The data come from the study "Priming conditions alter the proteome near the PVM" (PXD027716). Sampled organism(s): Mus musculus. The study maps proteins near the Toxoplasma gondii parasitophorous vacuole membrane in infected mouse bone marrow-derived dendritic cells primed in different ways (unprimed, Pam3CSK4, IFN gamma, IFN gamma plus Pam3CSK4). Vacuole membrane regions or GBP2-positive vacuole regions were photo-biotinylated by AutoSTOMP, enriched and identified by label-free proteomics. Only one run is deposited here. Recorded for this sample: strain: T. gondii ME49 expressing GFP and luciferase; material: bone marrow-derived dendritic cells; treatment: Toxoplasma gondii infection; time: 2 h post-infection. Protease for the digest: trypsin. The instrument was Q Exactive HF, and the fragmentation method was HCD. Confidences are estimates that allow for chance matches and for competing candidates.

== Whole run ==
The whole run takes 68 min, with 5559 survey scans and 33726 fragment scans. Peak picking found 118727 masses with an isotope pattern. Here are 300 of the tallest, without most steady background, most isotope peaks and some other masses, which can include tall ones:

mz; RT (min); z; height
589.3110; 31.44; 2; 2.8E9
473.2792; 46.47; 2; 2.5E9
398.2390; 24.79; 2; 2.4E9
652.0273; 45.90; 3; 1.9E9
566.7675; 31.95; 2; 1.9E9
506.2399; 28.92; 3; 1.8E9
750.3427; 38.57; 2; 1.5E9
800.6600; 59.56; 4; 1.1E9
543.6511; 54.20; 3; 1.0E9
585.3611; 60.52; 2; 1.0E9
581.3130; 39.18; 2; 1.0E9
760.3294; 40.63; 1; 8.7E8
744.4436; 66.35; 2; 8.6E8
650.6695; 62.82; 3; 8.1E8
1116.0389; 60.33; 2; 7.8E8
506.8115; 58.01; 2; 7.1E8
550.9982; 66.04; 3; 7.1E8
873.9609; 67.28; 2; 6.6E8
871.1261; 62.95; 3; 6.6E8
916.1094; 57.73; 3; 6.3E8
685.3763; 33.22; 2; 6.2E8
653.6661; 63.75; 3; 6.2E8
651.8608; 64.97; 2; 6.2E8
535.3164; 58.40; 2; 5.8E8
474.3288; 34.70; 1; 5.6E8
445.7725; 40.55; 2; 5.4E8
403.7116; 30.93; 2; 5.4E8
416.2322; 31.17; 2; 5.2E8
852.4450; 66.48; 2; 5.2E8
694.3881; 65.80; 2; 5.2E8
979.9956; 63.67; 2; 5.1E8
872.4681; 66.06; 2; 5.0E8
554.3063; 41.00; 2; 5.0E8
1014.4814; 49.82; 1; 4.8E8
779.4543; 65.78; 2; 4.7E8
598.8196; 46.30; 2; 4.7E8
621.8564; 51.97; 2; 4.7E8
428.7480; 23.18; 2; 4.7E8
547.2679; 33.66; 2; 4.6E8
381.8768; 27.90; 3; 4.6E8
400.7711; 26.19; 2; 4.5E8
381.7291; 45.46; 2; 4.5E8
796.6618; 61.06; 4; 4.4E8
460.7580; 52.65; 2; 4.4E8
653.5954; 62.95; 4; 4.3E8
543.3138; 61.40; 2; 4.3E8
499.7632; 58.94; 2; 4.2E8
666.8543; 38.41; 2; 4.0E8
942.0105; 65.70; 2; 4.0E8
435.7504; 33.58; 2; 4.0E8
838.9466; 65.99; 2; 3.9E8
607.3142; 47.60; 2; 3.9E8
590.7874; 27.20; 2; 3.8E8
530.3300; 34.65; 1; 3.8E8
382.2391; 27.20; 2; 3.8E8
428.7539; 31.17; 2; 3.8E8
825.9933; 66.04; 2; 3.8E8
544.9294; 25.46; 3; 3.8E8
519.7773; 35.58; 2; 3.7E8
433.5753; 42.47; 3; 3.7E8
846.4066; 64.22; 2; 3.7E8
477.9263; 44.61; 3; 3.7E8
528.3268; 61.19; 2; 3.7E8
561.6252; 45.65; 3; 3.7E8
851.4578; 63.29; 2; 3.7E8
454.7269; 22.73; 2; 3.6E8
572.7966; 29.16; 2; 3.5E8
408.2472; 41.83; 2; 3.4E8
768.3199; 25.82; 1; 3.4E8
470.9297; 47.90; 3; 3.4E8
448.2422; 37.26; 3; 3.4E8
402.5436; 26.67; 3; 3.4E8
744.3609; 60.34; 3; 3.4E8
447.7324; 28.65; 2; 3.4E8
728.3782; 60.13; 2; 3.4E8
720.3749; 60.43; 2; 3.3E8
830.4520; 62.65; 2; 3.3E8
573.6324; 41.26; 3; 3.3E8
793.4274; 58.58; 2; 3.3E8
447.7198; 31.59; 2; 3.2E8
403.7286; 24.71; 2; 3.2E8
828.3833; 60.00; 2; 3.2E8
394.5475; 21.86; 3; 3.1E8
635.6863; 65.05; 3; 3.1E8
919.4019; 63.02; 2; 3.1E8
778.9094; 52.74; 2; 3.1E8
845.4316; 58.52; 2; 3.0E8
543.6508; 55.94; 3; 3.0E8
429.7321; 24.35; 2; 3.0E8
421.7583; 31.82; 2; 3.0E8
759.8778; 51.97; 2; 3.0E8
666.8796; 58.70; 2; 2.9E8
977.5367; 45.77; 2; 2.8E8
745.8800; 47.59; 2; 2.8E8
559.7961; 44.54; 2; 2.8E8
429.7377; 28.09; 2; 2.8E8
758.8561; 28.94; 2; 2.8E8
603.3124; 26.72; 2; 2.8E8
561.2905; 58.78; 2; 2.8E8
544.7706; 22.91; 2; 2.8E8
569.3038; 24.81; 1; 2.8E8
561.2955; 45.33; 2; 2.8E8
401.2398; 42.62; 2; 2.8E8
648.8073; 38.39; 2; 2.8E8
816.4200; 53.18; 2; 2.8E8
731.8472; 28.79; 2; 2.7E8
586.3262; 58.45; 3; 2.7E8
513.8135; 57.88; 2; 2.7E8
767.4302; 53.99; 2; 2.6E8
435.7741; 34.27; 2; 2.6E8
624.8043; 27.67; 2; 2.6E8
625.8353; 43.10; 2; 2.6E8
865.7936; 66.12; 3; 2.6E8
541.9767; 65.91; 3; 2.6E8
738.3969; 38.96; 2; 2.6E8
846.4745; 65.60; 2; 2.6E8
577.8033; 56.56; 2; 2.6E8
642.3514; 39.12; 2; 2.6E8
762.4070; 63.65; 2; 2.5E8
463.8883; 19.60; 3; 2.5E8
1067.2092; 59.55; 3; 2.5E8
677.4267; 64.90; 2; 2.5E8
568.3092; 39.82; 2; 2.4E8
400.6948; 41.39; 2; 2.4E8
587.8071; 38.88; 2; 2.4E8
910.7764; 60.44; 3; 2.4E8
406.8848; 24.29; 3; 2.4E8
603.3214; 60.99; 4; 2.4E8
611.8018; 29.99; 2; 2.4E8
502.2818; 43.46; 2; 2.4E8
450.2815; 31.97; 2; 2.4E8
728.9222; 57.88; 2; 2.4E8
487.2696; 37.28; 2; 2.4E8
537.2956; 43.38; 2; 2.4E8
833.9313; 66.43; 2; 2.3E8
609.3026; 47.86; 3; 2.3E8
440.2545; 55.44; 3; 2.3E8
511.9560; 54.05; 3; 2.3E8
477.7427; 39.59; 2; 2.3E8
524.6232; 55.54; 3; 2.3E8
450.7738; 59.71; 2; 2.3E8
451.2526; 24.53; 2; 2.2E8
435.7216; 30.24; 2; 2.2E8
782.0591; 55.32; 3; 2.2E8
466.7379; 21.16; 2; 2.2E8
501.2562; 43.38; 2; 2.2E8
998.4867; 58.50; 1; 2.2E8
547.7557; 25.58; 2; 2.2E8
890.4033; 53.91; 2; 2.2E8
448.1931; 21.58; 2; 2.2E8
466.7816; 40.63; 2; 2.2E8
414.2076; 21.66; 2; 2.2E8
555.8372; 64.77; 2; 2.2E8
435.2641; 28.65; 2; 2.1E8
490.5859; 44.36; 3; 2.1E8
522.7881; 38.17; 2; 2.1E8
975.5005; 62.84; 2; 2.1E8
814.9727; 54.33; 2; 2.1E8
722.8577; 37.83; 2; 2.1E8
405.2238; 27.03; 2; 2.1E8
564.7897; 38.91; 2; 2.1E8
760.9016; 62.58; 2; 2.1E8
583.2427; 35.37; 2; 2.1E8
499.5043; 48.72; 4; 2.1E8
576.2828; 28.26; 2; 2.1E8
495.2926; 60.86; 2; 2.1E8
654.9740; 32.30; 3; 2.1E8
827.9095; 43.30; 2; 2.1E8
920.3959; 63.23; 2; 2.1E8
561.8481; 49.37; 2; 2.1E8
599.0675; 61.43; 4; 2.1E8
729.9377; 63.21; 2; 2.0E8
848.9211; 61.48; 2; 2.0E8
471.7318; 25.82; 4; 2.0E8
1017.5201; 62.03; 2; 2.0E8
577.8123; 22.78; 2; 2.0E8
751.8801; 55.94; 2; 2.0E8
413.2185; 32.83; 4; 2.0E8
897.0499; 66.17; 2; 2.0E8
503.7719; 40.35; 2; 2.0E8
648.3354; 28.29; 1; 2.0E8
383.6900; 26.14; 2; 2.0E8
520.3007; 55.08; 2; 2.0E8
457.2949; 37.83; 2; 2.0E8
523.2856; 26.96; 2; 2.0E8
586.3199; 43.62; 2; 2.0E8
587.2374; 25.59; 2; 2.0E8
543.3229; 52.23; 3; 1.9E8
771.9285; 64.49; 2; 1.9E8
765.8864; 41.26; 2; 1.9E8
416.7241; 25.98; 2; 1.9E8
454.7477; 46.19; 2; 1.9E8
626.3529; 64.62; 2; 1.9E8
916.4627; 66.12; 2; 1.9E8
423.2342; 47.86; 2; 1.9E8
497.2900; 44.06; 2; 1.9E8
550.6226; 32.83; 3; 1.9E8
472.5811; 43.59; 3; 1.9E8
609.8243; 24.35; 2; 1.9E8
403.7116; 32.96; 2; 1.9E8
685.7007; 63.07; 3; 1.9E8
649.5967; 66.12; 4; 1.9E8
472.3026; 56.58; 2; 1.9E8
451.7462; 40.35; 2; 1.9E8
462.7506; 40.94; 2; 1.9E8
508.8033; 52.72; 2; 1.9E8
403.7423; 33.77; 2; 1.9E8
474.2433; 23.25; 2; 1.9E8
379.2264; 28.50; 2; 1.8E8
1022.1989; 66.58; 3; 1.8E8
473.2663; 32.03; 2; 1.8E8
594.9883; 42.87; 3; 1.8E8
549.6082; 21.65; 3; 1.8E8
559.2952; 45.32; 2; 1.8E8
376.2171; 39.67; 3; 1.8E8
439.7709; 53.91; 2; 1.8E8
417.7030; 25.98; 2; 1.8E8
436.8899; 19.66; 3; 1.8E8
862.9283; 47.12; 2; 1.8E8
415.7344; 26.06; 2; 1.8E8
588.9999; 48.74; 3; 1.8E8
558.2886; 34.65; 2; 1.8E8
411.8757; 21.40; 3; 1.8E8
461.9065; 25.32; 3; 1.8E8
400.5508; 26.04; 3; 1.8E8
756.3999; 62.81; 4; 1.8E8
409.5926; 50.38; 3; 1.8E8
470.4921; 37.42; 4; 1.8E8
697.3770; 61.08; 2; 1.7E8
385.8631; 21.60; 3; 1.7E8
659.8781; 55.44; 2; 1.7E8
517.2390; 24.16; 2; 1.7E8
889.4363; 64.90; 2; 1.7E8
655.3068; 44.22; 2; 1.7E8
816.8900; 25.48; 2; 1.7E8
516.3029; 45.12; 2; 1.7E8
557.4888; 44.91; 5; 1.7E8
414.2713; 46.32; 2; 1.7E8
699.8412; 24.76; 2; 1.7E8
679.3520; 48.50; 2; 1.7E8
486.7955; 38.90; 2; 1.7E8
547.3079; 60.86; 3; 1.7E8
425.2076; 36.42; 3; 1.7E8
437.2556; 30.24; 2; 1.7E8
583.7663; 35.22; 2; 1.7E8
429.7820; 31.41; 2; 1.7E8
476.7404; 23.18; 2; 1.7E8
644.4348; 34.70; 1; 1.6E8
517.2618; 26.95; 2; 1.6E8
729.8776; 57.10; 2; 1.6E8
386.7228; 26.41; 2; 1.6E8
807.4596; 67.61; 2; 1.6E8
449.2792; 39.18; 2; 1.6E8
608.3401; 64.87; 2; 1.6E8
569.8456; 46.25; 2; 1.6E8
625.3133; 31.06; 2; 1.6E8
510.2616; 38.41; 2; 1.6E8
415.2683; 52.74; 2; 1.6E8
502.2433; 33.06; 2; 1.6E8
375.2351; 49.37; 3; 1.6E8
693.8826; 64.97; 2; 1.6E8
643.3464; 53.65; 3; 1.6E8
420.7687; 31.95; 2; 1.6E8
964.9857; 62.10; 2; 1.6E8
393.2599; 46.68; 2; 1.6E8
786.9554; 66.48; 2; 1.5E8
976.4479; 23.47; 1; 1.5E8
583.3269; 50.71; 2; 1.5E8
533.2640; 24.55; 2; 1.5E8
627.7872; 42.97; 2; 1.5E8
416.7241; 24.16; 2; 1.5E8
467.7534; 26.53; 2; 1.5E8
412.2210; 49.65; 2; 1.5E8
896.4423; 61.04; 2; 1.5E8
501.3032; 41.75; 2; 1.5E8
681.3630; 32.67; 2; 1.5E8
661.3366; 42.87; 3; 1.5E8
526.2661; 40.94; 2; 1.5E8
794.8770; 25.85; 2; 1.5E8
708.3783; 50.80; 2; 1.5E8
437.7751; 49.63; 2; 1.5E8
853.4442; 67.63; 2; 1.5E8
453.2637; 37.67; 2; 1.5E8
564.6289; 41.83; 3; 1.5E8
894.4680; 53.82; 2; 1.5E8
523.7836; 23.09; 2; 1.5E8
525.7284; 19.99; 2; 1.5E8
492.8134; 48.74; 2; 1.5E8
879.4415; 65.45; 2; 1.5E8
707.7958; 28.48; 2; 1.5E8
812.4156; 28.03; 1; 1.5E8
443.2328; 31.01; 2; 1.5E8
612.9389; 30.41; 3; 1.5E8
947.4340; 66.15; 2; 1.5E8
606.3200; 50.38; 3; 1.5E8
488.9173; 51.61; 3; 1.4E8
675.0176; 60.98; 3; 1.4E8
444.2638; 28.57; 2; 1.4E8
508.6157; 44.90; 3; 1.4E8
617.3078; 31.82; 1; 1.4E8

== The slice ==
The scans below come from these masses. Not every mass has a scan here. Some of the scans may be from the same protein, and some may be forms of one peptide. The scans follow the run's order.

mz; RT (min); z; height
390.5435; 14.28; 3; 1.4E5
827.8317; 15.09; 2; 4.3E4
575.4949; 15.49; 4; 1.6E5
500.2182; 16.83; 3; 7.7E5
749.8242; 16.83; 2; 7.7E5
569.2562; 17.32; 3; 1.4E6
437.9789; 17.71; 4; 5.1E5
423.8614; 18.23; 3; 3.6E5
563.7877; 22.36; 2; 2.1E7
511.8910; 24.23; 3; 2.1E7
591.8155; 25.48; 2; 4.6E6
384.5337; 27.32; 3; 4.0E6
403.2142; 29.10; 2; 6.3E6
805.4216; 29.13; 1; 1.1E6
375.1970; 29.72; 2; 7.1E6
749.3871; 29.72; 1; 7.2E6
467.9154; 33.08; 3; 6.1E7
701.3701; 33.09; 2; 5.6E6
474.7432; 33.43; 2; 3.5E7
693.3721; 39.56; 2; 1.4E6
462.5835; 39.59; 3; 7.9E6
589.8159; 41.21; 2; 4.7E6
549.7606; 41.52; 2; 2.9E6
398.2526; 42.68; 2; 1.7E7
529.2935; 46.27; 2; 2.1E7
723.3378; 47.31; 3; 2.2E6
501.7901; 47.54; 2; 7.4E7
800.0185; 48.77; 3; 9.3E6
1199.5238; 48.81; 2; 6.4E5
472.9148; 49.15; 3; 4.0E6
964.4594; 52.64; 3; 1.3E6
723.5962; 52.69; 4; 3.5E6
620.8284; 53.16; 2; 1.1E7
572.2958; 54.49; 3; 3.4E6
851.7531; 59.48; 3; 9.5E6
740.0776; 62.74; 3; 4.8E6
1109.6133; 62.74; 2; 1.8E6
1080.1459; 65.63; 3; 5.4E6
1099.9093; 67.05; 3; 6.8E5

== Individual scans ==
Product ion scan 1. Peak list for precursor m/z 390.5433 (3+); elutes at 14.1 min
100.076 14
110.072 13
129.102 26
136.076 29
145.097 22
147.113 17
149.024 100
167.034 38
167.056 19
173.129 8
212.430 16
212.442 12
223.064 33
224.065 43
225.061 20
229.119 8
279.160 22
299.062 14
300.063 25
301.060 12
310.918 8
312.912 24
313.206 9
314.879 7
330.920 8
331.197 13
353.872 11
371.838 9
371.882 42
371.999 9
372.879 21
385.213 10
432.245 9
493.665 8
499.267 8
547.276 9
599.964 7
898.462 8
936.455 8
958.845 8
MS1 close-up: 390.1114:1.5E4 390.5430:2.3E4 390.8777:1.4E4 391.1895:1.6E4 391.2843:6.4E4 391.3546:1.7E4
Peak annotations: no assignments
Candidate peptides: no peptide assigned

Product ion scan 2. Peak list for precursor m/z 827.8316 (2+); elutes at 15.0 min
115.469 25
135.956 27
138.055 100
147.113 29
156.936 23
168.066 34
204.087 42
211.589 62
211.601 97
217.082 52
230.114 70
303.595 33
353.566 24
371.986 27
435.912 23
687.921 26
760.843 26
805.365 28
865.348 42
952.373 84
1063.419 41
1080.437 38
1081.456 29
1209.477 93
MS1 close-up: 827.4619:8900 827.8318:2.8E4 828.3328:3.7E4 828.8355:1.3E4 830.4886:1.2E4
Peak annotations: 147.113 y1 +K, 865.348 y7, 952.373 y8 +S, 1080.437 y9 +Q, 1209.477 y10 +E, 217.082 b2 +SE
Candidate peptides: {"SETQEQSEEEDSEK": 0.90}
From: Leucine-rich repeat serine/threonine-protein kinase 2 (Lrrk2, Q5S006)

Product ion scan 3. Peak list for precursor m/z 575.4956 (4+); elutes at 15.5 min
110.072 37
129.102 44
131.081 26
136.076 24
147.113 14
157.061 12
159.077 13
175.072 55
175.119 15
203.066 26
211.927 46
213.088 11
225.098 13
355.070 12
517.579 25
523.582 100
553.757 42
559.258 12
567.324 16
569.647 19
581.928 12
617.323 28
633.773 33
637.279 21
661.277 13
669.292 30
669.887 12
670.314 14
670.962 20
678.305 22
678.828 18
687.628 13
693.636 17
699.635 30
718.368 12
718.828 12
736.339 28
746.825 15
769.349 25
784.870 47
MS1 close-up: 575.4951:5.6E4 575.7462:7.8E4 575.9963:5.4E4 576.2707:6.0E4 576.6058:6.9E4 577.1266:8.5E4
Peak annotations: 175.119 y1 +R, 553.757 y11(2+), 633.773 y12(2+) +C(cam), 669.292 y13(2+) +A, 718.828 y14(2+) +V, 769.349 y15(2+) +T, 699.635 y20(3+), 203.066 b2 +DS, 175.072 a2, 110.072 imm. H
Candidate peptides: {"DSSTM(ox)SHTVAC(cam)GGGGDHSHQVR": 0.90}
From: Protein kinase C iota type (Prkci, Q62074)

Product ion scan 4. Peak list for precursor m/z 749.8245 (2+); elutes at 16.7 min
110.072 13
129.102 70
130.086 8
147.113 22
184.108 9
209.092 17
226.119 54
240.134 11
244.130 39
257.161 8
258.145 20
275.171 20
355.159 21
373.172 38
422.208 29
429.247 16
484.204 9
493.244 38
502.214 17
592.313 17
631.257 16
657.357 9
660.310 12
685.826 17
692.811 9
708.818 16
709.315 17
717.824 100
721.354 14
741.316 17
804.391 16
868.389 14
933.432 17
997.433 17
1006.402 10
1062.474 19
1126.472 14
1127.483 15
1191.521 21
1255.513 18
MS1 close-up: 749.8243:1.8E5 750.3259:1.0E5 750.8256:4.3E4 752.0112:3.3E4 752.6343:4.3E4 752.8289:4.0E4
Peak annotations: 147.113 y1 +K, 275.171 y2 +Q, 422.208 y3 +M(ox), 493.244 y4 +A, 592.313 y5 +V, 721.354 y6 +E, 868.389 y7 +M(ox), 997.433 y8 +E, 1126.472 y9 +E, 1255.513 y10 +E, 244.130 b2 +DK, 373.172 b3 +E, 502.214 b4 +E, 631.257 b5 +E, 1006.402 b8 +M(ox)EV, 129.102 y1-H2O, 130.086 y1-NH3, 257.161 y2-H2O, 258.145 y2-NH3, 429.247 y4-CH4SO, 657.357 y6-CH4SO, 804.391 y7-CH4SO, 933.432 y8-CH4SO, 1062.474 y9-CH4SO, 1191.521 y10-CH4SO, 226.119 b2-H2O, 355.159 b3-H2O, 484.204 b4-H2O, 717.824 precursor-CH4SO(2+), 741.316 precursor-NH3(2+), 1127.483 y9 iso1
Candidate peptides: {"DKEEEM(ox)EVAM(ox)QK": 0.99}
From: Serine/threonine-protein kinase MRCK beta (Cdc42bpb, Q7TT50)

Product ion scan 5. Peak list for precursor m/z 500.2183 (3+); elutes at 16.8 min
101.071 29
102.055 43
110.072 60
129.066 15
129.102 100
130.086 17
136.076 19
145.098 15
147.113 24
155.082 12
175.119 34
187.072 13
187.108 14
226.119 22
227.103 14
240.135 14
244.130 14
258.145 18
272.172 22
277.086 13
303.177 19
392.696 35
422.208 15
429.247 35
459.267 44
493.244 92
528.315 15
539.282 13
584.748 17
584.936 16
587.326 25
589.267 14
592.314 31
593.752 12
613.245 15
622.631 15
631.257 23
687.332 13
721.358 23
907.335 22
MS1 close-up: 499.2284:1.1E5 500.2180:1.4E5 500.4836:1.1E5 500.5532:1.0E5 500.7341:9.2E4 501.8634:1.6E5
Same neutral mass as scan 4, at another charge and at about the same time. Shared peaks include that scan's b2, b5, y1, y3, y4, y5 and y6.
Peak annotations: 147.113 y1 +K, 422.208 y3 +M(ox)Q, 493.244 y4 +A, 592.314 y5 +V, 721.358 y6 +E, 244.130 b2 +DK, 631.257 b5 +EEE, 907.335 b7 +M(ox)E, 129.102 y1-H2O, 130.086 y1-NH3, 258.145 y2-NH3, 429.247 y4-CH4SO, 528.315 y5-CH4SO, 226.119 b2-H2O, 227.103 b2-NH3, 613.245 b5-H2O, 101.071 imm. Q, 102.055 imm. E
Candidate peptides: {"DKEEEM(ox)EVAM(ox)QK": 0.99}
From: Serine/threonine-protein kinase MRCK beta (Cdc42bpb, Q7TT50)

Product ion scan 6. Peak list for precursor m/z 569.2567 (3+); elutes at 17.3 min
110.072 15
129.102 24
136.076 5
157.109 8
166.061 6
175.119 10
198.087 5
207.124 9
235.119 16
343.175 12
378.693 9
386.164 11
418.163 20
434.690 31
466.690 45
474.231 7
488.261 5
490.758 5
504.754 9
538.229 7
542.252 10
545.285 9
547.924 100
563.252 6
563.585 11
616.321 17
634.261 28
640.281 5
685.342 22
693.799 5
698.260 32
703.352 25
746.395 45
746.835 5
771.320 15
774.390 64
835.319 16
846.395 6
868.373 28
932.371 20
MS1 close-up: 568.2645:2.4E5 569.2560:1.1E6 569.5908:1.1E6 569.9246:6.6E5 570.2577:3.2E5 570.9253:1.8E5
Peak annotations: 175.119 y1 +R, 538.229 y4 +EM(ox)S, 698.260 y5 +C(cam), 835.319 y6 +H, 418.163 y6(2+), 932.371 y7 +P, 466.690 y7(2+), 693.799 y13(2+), 488.261 b4, 545.285 b5 +G, 616.321 b6 +A, 703.352 b7 +S, 774.390 b8 +A, 504.754 b10(2+) +PH, 157.109 y1-H2O, 474.231 y4-CH4SO, 634.261 y5-CH4SO, 771.320 y6-CH4SO, 386.164 y6-CH4SO(2+), 868.373 y7-CH4SO, 434.690 y7-CH4SO(2+), 685.342 b7-H2O, 343.175 b7-H2O(2+), 378.693 b8-H2O(2+), 640.281 b12-H2O(2+), 746.395 a8, 547.924 precursor-CH4SO(3+), 563.252 precursor-H2O(3+), 563.585 precursor-NH3(3+), 207.124 internal-PH-CO, 235.119 internal-PH, 110.072 imm. H, 136.076 imm. Y
Candidate peptides: {"RYPAGASAPHC(cam)EM(ox)SR": 0.99}
From: Tapasin (Tapbp, Q9R233)

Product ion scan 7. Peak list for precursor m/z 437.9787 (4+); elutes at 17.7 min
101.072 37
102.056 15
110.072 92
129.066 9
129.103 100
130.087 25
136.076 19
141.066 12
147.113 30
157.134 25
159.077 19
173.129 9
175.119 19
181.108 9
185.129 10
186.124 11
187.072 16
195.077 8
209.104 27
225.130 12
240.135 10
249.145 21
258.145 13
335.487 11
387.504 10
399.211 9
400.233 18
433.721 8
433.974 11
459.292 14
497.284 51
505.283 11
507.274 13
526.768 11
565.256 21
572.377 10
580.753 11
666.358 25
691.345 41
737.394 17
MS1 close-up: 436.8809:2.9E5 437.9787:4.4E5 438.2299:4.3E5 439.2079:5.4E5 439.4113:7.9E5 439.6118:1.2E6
Peak annotations: 147.113 y1 +K, 459.292 y4 +ALQ, 572.377 y5 +L, 258.145 b2 +KE, 129.103 y1-H2O, 130.087 y1-NH3, 240.135 b2-H2O, 580.753 b10-NH3(2+), 433.721 precursor-NH3(4+), 101.072 imm. Q, 102.056 imm. E, 110.072 imm. H, 433.974 precursor-NH3(4+) iso1
Candidate peptides: {"KEVHDSESHQLALQK": 0.90}
From: Serine/threonine-protein kinase MRCK beta (Cdc42bpb, Q7TT50)

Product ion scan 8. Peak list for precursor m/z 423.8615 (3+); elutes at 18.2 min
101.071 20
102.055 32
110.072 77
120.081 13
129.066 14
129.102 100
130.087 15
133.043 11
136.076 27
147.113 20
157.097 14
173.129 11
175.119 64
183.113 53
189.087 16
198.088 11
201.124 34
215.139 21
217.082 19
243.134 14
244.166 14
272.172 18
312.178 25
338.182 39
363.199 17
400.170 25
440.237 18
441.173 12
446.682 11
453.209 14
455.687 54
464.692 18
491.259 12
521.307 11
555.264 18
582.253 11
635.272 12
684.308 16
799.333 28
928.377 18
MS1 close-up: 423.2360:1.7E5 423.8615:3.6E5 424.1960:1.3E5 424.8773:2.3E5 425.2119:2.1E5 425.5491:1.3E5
Peak annotations: 175.119 y1 +R, 312.178 y2 +H, 440.237 y3 +Q, 555.264 y4 +D, 684.308 y5 +E, 799.333 y6 +D, 400.170 y6(2+), 928.377 y7 +E, 464.692 y7(2+), 455.687 y7-H2O(2+), 102.055 a1, 201.124 a2, 215.139 internal-IE-CO, 243.134 internal-IE, 101.071 imm. Q, 110.072 imm. H
Candidate peptides: {"EVIEDEDQHR": 0.99}
From: G-protein coupled receptor 68 (Gpr68, Q8BFQ3)

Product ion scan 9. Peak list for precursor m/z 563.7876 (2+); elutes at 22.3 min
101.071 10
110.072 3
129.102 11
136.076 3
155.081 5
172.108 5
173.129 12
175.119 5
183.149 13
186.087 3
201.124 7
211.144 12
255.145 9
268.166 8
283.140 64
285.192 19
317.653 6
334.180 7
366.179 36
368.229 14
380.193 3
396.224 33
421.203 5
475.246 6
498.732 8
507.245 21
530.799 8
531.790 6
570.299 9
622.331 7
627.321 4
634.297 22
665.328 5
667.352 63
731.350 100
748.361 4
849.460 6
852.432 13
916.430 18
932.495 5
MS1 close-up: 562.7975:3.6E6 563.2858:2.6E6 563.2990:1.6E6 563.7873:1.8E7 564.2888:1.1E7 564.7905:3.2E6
Peak annotations: 175.119 y1 +R, 634.297 y6, 317.653 y6(2+), 731.350 y7 +P, 366.179 y7(2+), 916.430 y9 +GQ, 507.245 y10(2+) +P, 211.144 b2 +LP, 268.166 b3 +G, 396.224 b4 +Q, 570.299 y6-CH4SO, 667.352 y7-CH4SO, 334.180 y7-CH4SO(2+), 421.203 y8-H2O(2+), 852.432 y9-CH4SO, 475.246 y10-CH4SO(2+), 498.732 y10-NH3(2+), 183.149 a2, 368.229 a4, 531.790 precursor-CH4SO(2+), 155.081 internal-PG, 186.087 internal-GQ, 283.140 internal-PGQ, 380.193 internal-PGQP, 101.071 imm. Q
Candidate peptides: {"LPGQPPASM(ox)GR": 0.99}
From: Rab GDP dissociation inhibitor beta (Gdi2, Q61598)

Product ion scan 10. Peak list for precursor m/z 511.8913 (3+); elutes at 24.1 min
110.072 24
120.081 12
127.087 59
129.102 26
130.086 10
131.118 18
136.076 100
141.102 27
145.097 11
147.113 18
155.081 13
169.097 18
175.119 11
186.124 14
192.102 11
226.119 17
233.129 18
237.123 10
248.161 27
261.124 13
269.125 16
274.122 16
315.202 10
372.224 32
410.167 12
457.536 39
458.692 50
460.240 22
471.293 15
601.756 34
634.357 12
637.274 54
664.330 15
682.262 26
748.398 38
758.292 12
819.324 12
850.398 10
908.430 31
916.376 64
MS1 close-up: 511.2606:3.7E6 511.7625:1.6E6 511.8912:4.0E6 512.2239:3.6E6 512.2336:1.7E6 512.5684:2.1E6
Peak annotations: 175.119 y1 +R, 682.262 y5, 819.324 y6 +H, 410.167 y6(2+), 916.376 y7 +P, 458.692 y7(2+), 601.756 y11(2+), 637.274 y12(2+) +A, 457.536 y13(3+) +P, 261.124 b2 +YP, 233.129 a2, 141.102 internal-PA-CO, 169.097 internal-PA, 226.119 internal-PAG, 110.072 imm. H, 136.076 imm. Y
Candidate peptides: {"YPAGASAPHC(cam)EMSR": 0.90}
From: Tapasin (Tapbp, Q9R233)
Likely interfering peptide: IC(cam)NYVGPAK (2+, m/z 511.26): 147.113 y1, 274.122 b2, 315.202 y3, 372.224 y4, 471.293 y5, 634.357 y6, 748.398 y7, 908.430 y8

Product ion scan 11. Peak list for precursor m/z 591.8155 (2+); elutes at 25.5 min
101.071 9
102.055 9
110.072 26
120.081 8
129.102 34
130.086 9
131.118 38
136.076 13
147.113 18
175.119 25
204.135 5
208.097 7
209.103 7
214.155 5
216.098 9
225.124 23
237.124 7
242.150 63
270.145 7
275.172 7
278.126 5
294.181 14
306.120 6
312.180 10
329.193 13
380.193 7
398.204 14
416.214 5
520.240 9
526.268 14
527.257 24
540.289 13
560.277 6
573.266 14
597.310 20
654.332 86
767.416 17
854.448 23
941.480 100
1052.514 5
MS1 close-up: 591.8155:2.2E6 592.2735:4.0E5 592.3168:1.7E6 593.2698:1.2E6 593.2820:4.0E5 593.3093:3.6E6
Peak annotations: 175.119 y1 +R, 329.193 y3 +PG, 540.289 y5 +PN, 597.310 y6 +G, 654.332 y7 +G, 767.416 y8 +I, 941.480 y10 +SS, 242.150 b2 +IQ, 416.214 b4 +SS, 1052.514 y11-NH3, 526.268 y11-H2O(2+), 225.124 b2-NH3, 398.204 b4-H2O, 214.155 a2, 216.098 internal-QS, 101.071 imm. Q
Candidate peptides: {"IQSSIGGPNPGR": 0.99}
From: NHL repeat-containing protein 2 (Nhlrc2, Q8BZW8)

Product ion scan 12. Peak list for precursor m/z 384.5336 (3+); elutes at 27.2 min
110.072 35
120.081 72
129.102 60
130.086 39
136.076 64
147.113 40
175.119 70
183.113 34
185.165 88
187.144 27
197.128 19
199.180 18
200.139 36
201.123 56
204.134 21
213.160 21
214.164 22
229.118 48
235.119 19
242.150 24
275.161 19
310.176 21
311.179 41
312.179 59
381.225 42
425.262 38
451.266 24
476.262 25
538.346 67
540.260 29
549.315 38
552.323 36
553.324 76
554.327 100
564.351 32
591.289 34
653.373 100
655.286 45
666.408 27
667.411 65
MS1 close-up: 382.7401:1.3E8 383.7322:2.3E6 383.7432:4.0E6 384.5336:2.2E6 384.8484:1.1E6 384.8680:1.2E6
Peak annotations: 147.113 y1 +K, 381.225 y3 +PH, 549.315 y5 +PA, 275.161 y5(2+), 129.102 y1-H2O, 130.086 y1-NH3, 200.139 a2, 110.072 imm. H
Candidate peptides: {"NLLM(ox)DPAPHK": 0.90}
From: Microtubule-associated protein 1S (Map1s, Q8C052)

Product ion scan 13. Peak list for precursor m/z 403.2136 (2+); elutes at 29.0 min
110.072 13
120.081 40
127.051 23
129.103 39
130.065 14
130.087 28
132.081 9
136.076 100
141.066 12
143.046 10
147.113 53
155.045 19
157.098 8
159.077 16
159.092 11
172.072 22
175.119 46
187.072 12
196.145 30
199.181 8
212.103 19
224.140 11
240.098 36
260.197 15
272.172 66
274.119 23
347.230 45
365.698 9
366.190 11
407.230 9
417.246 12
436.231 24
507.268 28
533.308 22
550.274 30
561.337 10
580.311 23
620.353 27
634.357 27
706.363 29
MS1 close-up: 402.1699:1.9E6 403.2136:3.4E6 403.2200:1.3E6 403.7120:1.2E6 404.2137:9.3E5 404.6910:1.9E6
Peak annotations: 147.113 y1 +K, 260.197 y2 +L, 347.230 y3 +S, 533.308 y4 +W, 634.357 y5 +T, 172.072 b2 +GN, 129.103 y1-H2O, 130.087 y1-NH3, 365.698 y6-H2O(2+), 366.190 y6-NH3(2+), 155.045 b2-NH3, 159.092 imm. W
Candidate peptides: {"GNTWSLK": 0.99}
From: Lysosomal acid lipase/cholesteryl ester hydrolase (Lipa, Q9Z0M5)

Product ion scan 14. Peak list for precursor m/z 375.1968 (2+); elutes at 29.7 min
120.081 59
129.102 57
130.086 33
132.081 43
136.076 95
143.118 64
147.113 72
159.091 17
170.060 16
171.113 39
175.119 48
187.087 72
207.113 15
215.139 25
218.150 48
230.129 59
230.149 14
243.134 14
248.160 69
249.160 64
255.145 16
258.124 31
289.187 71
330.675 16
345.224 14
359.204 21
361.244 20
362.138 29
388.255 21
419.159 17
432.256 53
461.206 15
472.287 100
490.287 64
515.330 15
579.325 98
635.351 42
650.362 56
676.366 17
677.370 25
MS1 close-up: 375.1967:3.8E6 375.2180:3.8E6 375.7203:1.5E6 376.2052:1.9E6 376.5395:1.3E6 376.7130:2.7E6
Peak annotations: 147.113 y1 +K, 218.150 y2 +A, 289.187 y3 +A, 388.255 y4 +V, 362.138 b3 +LPC(triox), 461.206 b4 +V, 129.102 y1-H2O, 130.086 y1-NH3
Candidate peptides: {"LPC(triox)VAAK": 0.85}
From: Citrate synthase, mitochondrial (Cs, Q9CZU6)

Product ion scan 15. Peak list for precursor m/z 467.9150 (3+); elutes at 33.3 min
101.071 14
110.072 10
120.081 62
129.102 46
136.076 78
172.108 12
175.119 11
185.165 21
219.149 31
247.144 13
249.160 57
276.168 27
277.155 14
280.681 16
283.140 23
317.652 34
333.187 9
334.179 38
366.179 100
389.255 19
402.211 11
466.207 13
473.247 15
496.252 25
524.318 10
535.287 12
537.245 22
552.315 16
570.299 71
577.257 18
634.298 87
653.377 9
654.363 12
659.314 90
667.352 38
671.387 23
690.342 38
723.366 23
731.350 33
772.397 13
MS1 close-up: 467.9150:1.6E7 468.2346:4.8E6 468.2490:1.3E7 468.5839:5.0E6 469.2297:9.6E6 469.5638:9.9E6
Against scan 9, the neutral mass is about 275.16 Da heavier. Shared peaks include scan 9's y1, y6, y6(2+), y7 and y7(2+). Shifted by that mass: scan 9's b4 to 671.387 (b6 here).
Peak annotations: 175.119 y1 +R, 466.207 y4 +SM(ox)G, 537.245 y5 +A, 634.298 y6 +P, 317.652 y6(2+), 731.350 y7 +P, 366.179 y7(2+), 276.168 b2 +FK, 389.255 b3 +L, 671.387 b6 +PGQ, 402.211 y4-CH4SO, 473.247 y5-CH4SO, 570.299 y6-CH4SO, 667.352 y7-CH4SO, 334.179 y7-CH4SO(2+), 653.377 b6-H2O, 654.363 b6-NH3, 283.140 internal-PGQ, 101.071 imm. Q, 120.081 imm. F
Candidate peptides: {"FKLPGQPPASM(ox)GR": 0.99}
From: Rab GDP dissociation inhibitor beta (Gdi2, Q61598)

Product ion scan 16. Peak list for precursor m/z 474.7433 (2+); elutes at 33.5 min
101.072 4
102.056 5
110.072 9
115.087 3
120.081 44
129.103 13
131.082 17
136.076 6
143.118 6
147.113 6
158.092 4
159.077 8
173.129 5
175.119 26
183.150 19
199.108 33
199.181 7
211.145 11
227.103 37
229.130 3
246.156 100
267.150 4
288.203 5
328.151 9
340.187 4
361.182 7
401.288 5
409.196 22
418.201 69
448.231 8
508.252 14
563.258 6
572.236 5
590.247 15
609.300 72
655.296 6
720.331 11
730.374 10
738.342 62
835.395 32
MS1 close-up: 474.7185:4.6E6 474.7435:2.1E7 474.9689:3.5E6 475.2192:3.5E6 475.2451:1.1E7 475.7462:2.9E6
Peak annotations: 175.119 y1 +R, 246.156 y2 +A, 508.252 y4 +DF, 738.342 y6 +TE, 835.395 y7 +P, 418.201 y7(2+), 211.145 b2 +LP, 158.092 y1-NH3, 229.130 y2-NH3, 720.331 y6-H2O, 409.196 y7-H2O(2+), 183.150 a2, 199.108 internal-PT, 328.151 internal-PTE, 590.247 internal-PTEDF, 102.056 imm. E, 120.081 imm. F
Candidate peptides: {"LPTEDFAR": 0.75}

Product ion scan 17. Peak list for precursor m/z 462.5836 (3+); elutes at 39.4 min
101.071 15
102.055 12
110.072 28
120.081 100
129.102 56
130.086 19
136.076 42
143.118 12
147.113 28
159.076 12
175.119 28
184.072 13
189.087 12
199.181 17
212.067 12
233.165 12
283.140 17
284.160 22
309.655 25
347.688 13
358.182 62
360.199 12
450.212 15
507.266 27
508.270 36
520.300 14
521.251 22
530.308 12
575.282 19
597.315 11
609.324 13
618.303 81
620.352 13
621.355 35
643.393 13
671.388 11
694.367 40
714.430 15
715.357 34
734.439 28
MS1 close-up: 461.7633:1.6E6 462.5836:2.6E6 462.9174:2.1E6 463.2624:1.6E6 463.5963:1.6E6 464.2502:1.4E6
Against scan 15, the neutral mass is about 15.99 Da lighter. The peaks in common include that scan's b6 and y1. Moved by the same mass, divided by the ion's charge: scan 15's y4 to 450.212, y5 to 521.251, y6 to 618.303, y6(2+) to 309.655, y7 to 715.357.
Peak annotations: 175.119 y1 +R, 450.212 y4 +SMG, 521.251 y5 +A, 618.303 y6 +P, 309.655 y6(2+), 715.357 y7 +P, 358.182 y7(2+), 671.388 b6, 597.315 b12-H2O(2+), 283.140 internal-PGQ, 101.071 imm. Q, 120.081 imm. F
Candidate peptides: {"FKLPGQPPASMGR": 0.90}
From: Rab GDP dissociation inhibitor beta (Gdi2, Q61598)
Likely interfering peptide: KGYPEVALHFVK (3+, m/z 463.26): 147.113 y1, 530.308 y4, 575.282 b5, 643.393 y5, 714.430 y6

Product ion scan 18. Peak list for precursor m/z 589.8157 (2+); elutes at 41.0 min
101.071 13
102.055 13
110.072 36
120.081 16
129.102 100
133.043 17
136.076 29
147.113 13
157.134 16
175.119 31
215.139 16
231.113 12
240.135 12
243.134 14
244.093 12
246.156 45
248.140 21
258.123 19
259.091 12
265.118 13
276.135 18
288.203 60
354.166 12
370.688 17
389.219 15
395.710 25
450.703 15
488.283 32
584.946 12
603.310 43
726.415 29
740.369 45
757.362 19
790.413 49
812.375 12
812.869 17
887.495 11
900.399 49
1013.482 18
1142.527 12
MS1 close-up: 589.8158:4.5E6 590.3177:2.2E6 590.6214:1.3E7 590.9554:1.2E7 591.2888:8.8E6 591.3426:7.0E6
Peak annotations: 147.113 y1 +K, 790.413 y7, 395.710 y7(2+), 276.135 b2 +QF, 389.219 b3 +L, 129.102 y1-H2O, 726.415 y7-CH4SO, 258.123 b2-H2O, 101.071 a1, 248.140 a2, 120.081 imm. F
Candidate peptides: {"QFLPQSAM(ox)LK": 0.90}
From: Lysosomal acid lipase/cholesteryl ester hydrolase (Lipa, Q9Z0M5)
Likely interfering peptide: KQELEEIC(cam)HDLEAR (3+, m/z 590.62): 175.119 y1, 246.156 y2, 488.283 y4, 603.310 y5, 740.369 y6, 900.399 y7, 1013.482 y8, 1142.527 y9

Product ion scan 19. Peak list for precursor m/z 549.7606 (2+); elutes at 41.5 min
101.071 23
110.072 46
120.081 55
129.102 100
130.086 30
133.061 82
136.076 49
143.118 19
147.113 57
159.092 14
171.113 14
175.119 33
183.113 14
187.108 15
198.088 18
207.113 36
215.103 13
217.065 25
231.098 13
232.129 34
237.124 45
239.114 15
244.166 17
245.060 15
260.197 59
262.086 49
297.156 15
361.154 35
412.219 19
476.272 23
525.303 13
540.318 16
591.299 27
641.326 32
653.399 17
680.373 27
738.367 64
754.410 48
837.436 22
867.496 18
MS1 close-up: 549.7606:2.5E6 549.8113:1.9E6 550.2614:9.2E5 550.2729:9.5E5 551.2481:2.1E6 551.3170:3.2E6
Peak annotations: 147.113 y1 +K, 260.197 y2 +L, 476.272 y4 +TD, 591.299 y5 +D, 738.367 y6 +F, 837.436 y7 +V, 262.086 b2 +M(ox)N, 361.154 b3 +V, 129.102 y1-H2O, 130.086 y1-NH3, 198.088 b2-CH4SO, 245.060 b2-NH3, 297.156 b3-CH4SO, 120.081 imm. F
Candidate peptides: {"M(ox)NVFDTDLK": 0.99}
From: Sarcoplasmic/endoplasmic reticulum calcium ATPase 3 (Atp2a3, Q64518)

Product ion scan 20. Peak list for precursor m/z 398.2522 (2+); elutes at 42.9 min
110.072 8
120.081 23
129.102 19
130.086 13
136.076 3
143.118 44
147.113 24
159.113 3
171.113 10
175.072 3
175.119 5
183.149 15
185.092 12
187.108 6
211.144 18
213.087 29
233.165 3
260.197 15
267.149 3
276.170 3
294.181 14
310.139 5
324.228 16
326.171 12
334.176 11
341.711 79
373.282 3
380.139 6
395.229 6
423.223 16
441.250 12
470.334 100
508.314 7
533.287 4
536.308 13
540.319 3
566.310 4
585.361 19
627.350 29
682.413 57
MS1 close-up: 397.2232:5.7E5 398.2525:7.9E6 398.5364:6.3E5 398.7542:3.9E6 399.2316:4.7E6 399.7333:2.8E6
Peak annotations: 147.113 y1 +K, 260.197 y2 +L, 373.282 y3 +L, 470.334 y4 +P, 585.361 y5 +D, 682.413 y6 +P, 341.711 y6(2+), 211.144 b2 +LP, 326.171 b3 +D, 423.223 b4 +P, 536.308 b5 +L, 129.102 y1-H2O, 130.086 y1-NH3, 183.149 a2, 395.229 a4, 508.314 a5, 185.092 internal-PD-CO, 213.087 internal-PD, 310.139 internal-PDP, 324.228 internal-PLL
Candidate peptides: {"LPDPLLK": 0.99}
From: Lysosomal acid lipase/cholesteryl ester hydrolase (Lipa, Q9Z0M5)

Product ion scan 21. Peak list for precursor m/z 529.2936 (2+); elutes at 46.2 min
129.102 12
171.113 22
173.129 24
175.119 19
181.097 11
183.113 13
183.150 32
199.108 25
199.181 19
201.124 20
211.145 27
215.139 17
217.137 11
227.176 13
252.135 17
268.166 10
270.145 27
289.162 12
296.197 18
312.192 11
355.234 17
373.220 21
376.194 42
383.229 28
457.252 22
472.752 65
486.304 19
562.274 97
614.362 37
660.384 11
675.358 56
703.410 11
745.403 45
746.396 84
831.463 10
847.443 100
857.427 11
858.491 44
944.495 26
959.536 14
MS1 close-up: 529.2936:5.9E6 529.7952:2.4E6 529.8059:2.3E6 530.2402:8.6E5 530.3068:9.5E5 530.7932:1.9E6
Peak annotations: 175.119 y1 +R, 289.162 y3 +GG, 376.194 y4 +S, 562.274 y5 +W, 675.358 y6 +L, 746.396 y7 +A, 847.443 y8 +T, 944.495 y9 +P, 472.752 y9(2+), 211.145 b2 +LP, 312.192 b3 +T, 383.229 b4 +A, 183.150 a2, 355.234 a4, 171.113 internal-PT-CO, 181.097 internal-PT-H2O, 199.108 internal-PT, 252.135 internal-PTA-H2O, 270.145 internal-PTA
Candidate peptides: {"LPTALWSGGR": 0.99}
From: Lysosomal acid lipase/cholesteryl ester hydrolase (Lipa, Q9Z0M5)

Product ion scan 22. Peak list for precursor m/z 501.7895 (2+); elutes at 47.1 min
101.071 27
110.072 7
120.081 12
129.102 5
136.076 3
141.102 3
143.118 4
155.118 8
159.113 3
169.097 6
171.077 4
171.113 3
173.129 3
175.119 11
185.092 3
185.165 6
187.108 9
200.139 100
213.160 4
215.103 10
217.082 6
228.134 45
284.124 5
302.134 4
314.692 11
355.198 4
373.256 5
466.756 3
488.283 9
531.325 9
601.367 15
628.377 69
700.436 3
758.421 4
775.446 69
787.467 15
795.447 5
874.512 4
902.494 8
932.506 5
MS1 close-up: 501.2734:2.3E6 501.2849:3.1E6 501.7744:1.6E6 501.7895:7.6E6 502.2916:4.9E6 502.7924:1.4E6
Peak annotations: 175.119 y1 +R, 601.367 y5, 700.436 y6 +V, 787.467 y7 +S, 215.103 b2 +DV, 302.134 b3 +S, 284.124 b3-H2O, 187.108 a2
Candidate peptides: {"DVSVAELLR at M+1": 0.25}

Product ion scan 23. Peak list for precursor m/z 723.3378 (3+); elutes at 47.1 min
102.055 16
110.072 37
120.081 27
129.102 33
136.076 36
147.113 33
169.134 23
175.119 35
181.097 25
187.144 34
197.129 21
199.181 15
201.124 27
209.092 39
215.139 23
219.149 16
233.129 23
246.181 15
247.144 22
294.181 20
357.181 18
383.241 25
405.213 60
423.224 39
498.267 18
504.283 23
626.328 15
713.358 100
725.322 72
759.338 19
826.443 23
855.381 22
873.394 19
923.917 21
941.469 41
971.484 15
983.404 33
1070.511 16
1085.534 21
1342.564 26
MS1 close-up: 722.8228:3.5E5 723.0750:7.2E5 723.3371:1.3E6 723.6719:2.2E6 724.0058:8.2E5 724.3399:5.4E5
Peak annotations: 147.113 y1 +K, 246.181 y2 +V, 383.241 y3 +H, 498.267 y4 +D, 626.328 y5 +Q, 713.358 y6 +S, 357.181 y6(2+), 826.443 y7 +I, 941.469 y8 +D, 1070.511 y9 +E, 759.338 y12(2+) +HM(ox)Y, 873.394 y14(2+) +VE, 923.917 y15(2+) +T, 209.092 b2 +(pyro)-QP, 423.224 b4 +LT, 1342.564 b11, 129.102 y1-H2O, 405.213 b4-H2O, 504.283 b5-H2O, 181.097 a2, 294.181 a3, 187.144 internal-LT-CO, 197.129 internal-LT-H2O, 201.124 internal-TV, 215.139 internal-LT, 102.055 imm. E, 110.072 imm. H, 136.076 imm. Y
Candidate peptides: {"(pyro)-QPLTVEHM(ox)YEDISQDHVK": 0.99}
From: Ubiquitin-like-conjugating enzyme ATG3 (Atg3, Q9CPX6)

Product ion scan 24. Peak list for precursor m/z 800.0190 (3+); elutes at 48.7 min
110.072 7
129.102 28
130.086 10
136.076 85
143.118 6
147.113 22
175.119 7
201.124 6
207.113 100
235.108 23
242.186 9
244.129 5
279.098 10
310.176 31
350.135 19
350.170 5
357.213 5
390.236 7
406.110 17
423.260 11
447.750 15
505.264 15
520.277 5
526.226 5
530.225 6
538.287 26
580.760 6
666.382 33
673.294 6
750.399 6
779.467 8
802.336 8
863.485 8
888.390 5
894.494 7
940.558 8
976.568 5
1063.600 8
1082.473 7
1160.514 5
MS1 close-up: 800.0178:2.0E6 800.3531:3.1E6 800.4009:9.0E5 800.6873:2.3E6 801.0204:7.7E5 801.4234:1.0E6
Peak annotations: 147.113 y1 +K, 310.176 y2 +Y, 423.260 y3 +I, 538.287 y4 +D, 666.382 y5 +K, 779.467 y6 +I, 390.236 y6(2+), 894.494 y7 +D, 447.750 y7(2+), 505.264 y8(2+) +D, 1160.514 y9 +C(triox), 580.760 y9(2+), 888.390 y14(2+), 1082.473 y18(2+), 235.108 b2 +AY, 350.135 b3 +D, 129.102 y1-H2O, 130.086 y1-NH3, 520.277 y4-H2O, 673.294 y11-NH3(2+), 207.113 a2, 242.186 internal-IK, 244.129 internal-KD, 279.098 internal-YD, 357.213 internal-DIK, 110.072 imm. H, 136.076 imm. Y
Candidate peptides: {"AYDATTHFETTC(triox)DDIKDIYK": 0.90}
From: Rab GDP dissociation inhibitor beta (Gdi2, Q61598)

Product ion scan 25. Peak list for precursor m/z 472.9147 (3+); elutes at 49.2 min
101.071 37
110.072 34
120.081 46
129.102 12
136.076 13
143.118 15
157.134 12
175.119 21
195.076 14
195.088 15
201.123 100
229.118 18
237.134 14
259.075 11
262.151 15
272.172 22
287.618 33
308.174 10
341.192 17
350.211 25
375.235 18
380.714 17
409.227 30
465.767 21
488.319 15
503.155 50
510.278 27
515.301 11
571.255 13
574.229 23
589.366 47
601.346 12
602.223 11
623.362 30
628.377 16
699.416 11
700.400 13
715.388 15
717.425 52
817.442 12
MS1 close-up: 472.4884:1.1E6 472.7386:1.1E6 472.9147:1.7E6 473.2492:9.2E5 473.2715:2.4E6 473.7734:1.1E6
Peak annotations: 341.192 y3 +HGK, 601.346 y5 +FL, 715.388 y6 +N, 129.102 y1-H2O, 259.075 b2-NH3, 571.255 b5-H2O, 101.071 a1, 110.072 imm. H, 120.081 imm. F
Candidate peptides: {"QM(ox)LEALNFLHGK": 0.90}
From: Serine/threonine-protein kinase 10 (Stk10, O55098)

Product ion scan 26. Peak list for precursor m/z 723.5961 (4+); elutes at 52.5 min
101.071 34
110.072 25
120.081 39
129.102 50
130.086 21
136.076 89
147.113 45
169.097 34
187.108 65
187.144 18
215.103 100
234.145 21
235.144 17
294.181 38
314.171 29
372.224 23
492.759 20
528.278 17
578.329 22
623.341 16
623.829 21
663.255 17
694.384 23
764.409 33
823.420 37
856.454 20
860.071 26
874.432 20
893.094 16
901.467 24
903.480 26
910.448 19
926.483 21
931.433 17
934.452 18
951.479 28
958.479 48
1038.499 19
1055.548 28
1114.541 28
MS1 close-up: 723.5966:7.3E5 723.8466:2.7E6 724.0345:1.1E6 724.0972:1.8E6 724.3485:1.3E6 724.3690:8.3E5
Peak annotations: 147.113 y1 +K, 294.181 y2 +F, 578.329 y5 +GQV, 764.409 y6 +W, 901.467 y7 +H, 874.432 y15(2+), 958.479 y17(2+) +PA, 1038.499 y18(2+) +C(cam), 860.071 y22(3+), 893.094 y23(3+) +V, 931.433 y24(3+) +D, 215.103 b2 +VD, 314.171 b3 +V, 129.102 y1-H2O, 130.086 y1-NH3, 926.483 y17-CH4SO(2+), 187.108 a2, 169.097 internal-PA, 101.071 imm. Q, 110.072 imm. H, 120.081 imm. F, 136.076 imm. Y
Candidate peptides: {"VDVYTTHC(cam)PAGTSVQNM(ox)LHWGQVFK": 0.90}
From: Lysosomal acid lipase/cholesteryl ester hydrolase (Lipa, Q9Z0M5)

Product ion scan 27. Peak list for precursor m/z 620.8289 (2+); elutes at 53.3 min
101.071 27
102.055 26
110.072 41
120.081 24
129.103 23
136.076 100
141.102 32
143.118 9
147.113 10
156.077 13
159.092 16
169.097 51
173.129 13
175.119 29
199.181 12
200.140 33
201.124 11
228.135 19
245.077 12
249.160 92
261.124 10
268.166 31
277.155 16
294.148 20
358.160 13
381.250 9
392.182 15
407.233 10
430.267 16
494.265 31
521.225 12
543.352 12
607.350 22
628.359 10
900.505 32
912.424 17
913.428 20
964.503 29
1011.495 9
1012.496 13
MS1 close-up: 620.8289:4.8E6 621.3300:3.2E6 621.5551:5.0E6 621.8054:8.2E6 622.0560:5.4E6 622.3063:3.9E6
Peak annotations: 147.113 y1 +K, 294.148 y2 +M(ox), 407.233 y3 +L, 494.265 y4 +S, 607.350 y5 +I, 964.503 y8 +DEI, 277.155 b2 +LY, 392.182 b3 +D, 521.225 b4 +E, 129.103 y1-H2O, 430.267 y4-CH4SO, 543.352 y5-CH4SO, 900.505 y8-CH4SO, 249.160 a2, 358.160 internal-DEI, 102.055 imm. E, 136.076 imm. Y
Candidate peptides: {"LYDEIISLM(ox)K": 0.99}
From: Lysosomal acid lipase/cholesteryl ester hydrolase (Lipa, Q9Z0M5)

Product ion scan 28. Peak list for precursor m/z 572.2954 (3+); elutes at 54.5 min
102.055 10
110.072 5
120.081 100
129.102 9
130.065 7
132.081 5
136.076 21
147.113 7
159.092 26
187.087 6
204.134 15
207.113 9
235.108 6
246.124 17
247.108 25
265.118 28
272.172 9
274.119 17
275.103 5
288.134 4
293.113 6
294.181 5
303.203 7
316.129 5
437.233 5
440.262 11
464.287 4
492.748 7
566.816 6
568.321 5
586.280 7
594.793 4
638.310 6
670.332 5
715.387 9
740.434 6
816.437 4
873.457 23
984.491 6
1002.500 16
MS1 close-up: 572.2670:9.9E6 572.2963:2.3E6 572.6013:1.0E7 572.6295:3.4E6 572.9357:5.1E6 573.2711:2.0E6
Peak annotations: 147.113 y1 +K, 294.181 y2 +F, 464.287 y4 +AV, 740.434 y6 +YL, 129.102 y1-H2O, 102.055 imm. E, 120.081 imm. F, 136.076 imm. Y
Candidate peptides: {"M(ox)KQELEAEYLAVFK": 0.90}
From: Sorting nexin-5 (Snx5, Q9D8U8)
Likely interfering peptide: EYFSWEGTFQHVGK (3+, m/z 572.27): 204.134 y2, 293.113 b2, 303.203 y3, 440.262 y4, 568.321 y5, 715.387 y6, 816.437 y7, 873.457 y8, 1002.500 y9

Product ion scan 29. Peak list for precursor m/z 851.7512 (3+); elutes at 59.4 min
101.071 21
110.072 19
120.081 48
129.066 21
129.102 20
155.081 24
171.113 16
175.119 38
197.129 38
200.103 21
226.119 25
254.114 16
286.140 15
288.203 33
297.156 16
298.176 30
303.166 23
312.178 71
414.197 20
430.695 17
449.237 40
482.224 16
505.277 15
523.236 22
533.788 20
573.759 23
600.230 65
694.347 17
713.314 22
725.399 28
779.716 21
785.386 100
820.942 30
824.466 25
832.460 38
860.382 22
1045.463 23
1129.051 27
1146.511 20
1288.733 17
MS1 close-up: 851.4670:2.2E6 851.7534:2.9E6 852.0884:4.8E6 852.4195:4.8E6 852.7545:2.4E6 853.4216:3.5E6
Peak annotations: 175.119 y1 +R, 312.178 y2 +H, 449.237 y3 +H, 600.230 y4 +C(triox), 713.314 y5 +L, 860.382 y6 +F, 430.695 y6(2+), 1045.463 y8 +GQ, 523.236 y8(2+), 1146.511 y9 +T, 573.759 y9(2+), 1129.051 y21(2+), 785.386 y22(3+) +P, 129.066 b2 +AG, 200.103 b3 +A, 297.156 b4 +P, 101.071 a2, 155.081 internal-PG, 171.113 internal-GL, 226.119 internal-GAP, 110.072 imm. H, 120.081 imm. F
Candidate peptides: {"AGAPPGLFNVVQGGAATGQFLC(triox)HHR": 0.40}
From: 4-trimethylaminobutyraldehyde dehydrogenase (Aldh9a1, Q9JLJ2), if the peptide is right

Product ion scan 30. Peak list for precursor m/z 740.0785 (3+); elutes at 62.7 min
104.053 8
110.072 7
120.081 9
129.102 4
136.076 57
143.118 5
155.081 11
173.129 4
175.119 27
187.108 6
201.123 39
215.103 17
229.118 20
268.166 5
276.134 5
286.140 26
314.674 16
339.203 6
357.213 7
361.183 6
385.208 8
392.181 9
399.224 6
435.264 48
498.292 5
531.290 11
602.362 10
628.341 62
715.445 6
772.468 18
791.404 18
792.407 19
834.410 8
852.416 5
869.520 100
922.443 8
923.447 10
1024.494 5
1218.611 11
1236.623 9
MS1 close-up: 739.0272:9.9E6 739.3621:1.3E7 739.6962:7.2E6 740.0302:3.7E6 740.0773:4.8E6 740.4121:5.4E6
Peak annotations: 175.119 y1 +R, 602.362 y5, 715.445 y6 +L, 772.468 y7 +G, 869.520 y8 +P, 435.264 y8(2+), 215.103 b2 +VD, 286.140 b3 +A, 385.208 b4 +V, 498.292 b5 +L, 1236.623 b13, 1218.611 b13-H2O, 187.108 a2, 357.213 a4, 155.081 internal-PG, 173.129 internal-VT-CO, 201.123 internal-VT, 268.166 internal-LPG, 399.224 internal-DAVL, 110.072 imm. H
Candidate peptides: {"VDAVLVTHAGADSLPGLNSLLR": 0.90}
From: Microtubule-associated protein 1S (Map1s, Q8C052)
Likely interfering peptide: DLYANTVLSGGTTMYPGIADR (3+, m/z 739.03): 229.118 b2, 361.183 y3, 392.181 b3, 531.290 y5, 628.341 y6, 791.404 y7, 922.443 y8

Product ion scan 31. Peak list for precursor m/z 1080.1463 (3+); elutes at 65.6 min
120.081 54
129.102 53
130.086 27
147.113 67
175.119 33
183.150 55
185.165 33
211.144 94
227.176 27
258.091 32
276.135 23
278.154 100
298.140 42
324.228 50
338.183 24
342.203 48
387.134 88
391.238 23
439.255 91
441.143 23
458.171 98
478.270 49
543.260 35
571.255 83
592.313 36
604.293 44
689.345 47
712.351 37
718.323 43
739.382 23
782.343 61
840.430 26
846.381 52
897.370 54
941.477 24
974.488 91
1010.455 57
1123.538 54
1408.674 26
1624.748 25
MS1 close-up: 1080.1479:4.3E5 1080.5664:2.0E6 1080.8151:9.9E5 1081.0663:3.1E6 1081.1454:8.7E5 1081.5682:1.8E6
Peak annotations: no assignments
Candidate peptides: not identified

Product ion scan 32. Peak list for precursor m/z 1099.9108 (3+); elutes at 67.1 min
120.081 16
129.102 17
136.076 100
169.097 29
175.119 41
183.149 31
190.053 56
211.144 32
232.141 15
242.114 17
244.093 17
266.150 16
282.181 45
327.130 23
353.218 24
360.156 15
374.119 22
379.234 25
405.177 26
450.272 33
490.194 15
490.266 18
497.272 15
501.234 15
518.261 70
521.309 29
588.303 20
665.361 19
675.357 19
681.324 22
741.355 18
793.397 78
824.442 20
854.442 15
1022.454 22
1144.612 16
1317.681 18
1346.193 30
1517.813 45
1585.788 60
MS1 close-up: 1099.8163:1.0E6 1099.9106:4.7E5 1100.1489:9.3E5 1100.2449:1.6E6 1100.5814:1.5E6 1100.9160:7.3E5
Peak annotations: 175.119 y1 +R, 824.442 y6, 1317.681 y11, 1585.788 y15, 793.397 y15(2+), 169.097 b2 +PA, 266.150 b3 +P, 379.234 b4 +L, 450.272 b5 +A, 521.309 b6 +A, 665.361 b8 +GS, 183.149 internal-PL-CO, 211.144 internal-PL, 242.114 internal-GSP, 244.093 internal-DQ, 282.181 internal-APL, 353.218 internal-APLA, 497.272 internal-PLAAGS, 588.303 internal-PVYLD, 120.081 imm. F, 136.076 imm. Y
Candidate peptides: {"PAPLAAGSPVYLDLAYLPGGGAGHLDQNFFLR": 0.90}
From: Microtubule-associated protein 1S (Map1s, Q8C052)

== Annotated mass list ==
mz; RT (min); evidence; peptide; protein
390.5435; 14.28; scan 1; unknown; -
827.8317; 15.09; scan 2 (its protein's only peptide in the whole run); SETQEQSEEEDSEK; Lrrk2 (rests on one peptide)
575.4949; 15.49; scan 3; DSSTM(ox)SHTVAC(cam)GGGGDHSHQVR; Prkci
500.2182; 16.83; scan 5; DKEEEM(ox)EVAM(ox)QK; Cdc42bpb
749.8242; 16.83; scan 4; DKEEEM(ox)EVAM(ox)QK; Cdc42bpb
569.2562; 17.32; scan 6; RYPAGASAPHC(cam)EM(ox)SR; Tapbp
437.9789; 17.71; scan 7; KEVHDSESHQLALQK; Cdc42bpb
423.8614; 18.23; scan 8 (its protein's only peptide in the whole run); EVIEDEDQHR; Gpr68 (rests on one peptide)
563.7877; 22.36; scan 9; LPGQPPASM(ox)GR; Gdi2
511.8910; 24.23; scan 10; YPAGASAPHC(cam)EMSR; Tapbp
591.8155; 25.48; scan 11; IQSSIGGPNPGR; Nhlrc2
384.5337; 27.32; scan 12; NLLM(ox)DPAPHK; Map1s
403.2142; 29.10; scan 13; GNTWSLK; Lipa
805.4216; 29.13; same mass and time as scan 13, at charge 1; GNTWSLK; Lipa
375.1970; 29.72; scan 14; LPC(triox)VAAK; Cs
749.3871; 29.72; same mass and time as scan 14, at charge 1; LPC(triox)VAAK; Cs
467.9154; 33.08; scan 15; FKLPGQPPASM(ox)GR; Gdi2
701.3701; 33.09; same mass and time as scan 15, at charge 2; FKLPGQPPASM(ox)GR; Gdi2
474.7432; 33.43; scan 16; LPTEDFAR (uncertain); -
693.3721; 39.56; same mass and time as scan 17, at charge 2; FKLPGQPPASMGR; Gdi2
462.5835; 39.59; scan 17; FKLPGQPPASMGR; Gdi2
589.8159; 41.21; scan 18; QFLPQSAM(ox)LK; Lipa
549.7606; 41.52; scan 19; M(ox)NVFDTDLK; Atp2a3
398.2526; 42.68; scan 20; LPDPLLK; Lipa
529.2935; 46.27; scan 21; LPTALWSGGR; Lipa
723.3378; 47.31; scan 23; (pyro)-QPLTVEHM(ox)YEDISQDHVK; Atg3
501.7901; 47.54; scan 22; DVSVAELLR at M+1 (only a guess); -
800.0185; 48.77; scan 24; AYDATTHFETTC(triox)DDIKDIYK; Gdi2
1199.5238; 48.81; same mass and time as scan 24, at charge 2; AYDATTHFETTC(triox)DDIKDIYK; Gdi2
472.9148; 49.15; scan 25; QM(ox)LEALNFLHGK; Stk10
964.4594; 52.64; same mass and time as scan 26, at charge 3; VDVYTTHC(cam)PAGTSVQNM(ox)LHWGQVFK; Lipa
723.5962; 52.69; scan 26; VDVYTTHC(cam)PAGTSVQNM(ox)LHWGQVFK; Lipa
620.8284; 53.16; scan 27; LYDEIISLM(ox)K; Lipa
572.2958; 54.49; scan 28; M(ox)KQELEAEYLAVFK; Snx5
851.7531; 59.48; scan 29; AGAPPGLFNVVQGGAATGQFLC(triox)HHR (only a guess); Aldh9a1, if the peptide is right
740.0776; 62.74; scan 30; VDAVLVTHAGADSLPGLNSLLR; Map1s
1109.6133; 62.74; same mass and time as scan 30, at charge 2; VDAVLVTHAGADSLPGLNSLLR; Map1s
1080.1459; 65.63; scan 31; unknown; -
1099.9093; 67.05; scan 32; PAPLAAGSPVYLDLAYLPGGGAGHLDQNFFLR; Map1s

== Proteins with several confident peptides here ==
- Scans 4, 5 and 7: 2 peptides of Serine/threonine-protein kinase MRCK beta (Cdc42bpb, Q7TT50). These scans cover residues 600-611 and 717-731 of its 1713 residues.
- Scans 6 and 10: 2 peptides of Tapasin (Tapbp, Q9R233). These scans cover residues 84-98 of its 465 residues.
- Scans 9, 15, 17 and 24: 3 peptides of Rab GDP dissociation inhibitor beta (Gdi2, Q61598). These scans cover residues 56-68 and 403-422 of its 445 residues.
- Scans 12, 30 and 32: 3 peptides of Microtubule-associated protein 1S (Map1s, Q8C052). These scans cover residues 107-116, 278-299 and 853-884 of its 973 residues.
- Scans 13, 18, 20, 21, 26 and 27: 6 peptides of Lysosomal acid lipase/cholesteryl ester hydrolase (Lipa, Q9Z0M5). These scans cover residues 120-126, 217-223, 230-239, 275-299, 333-342 and 385-394 of its 397 residues.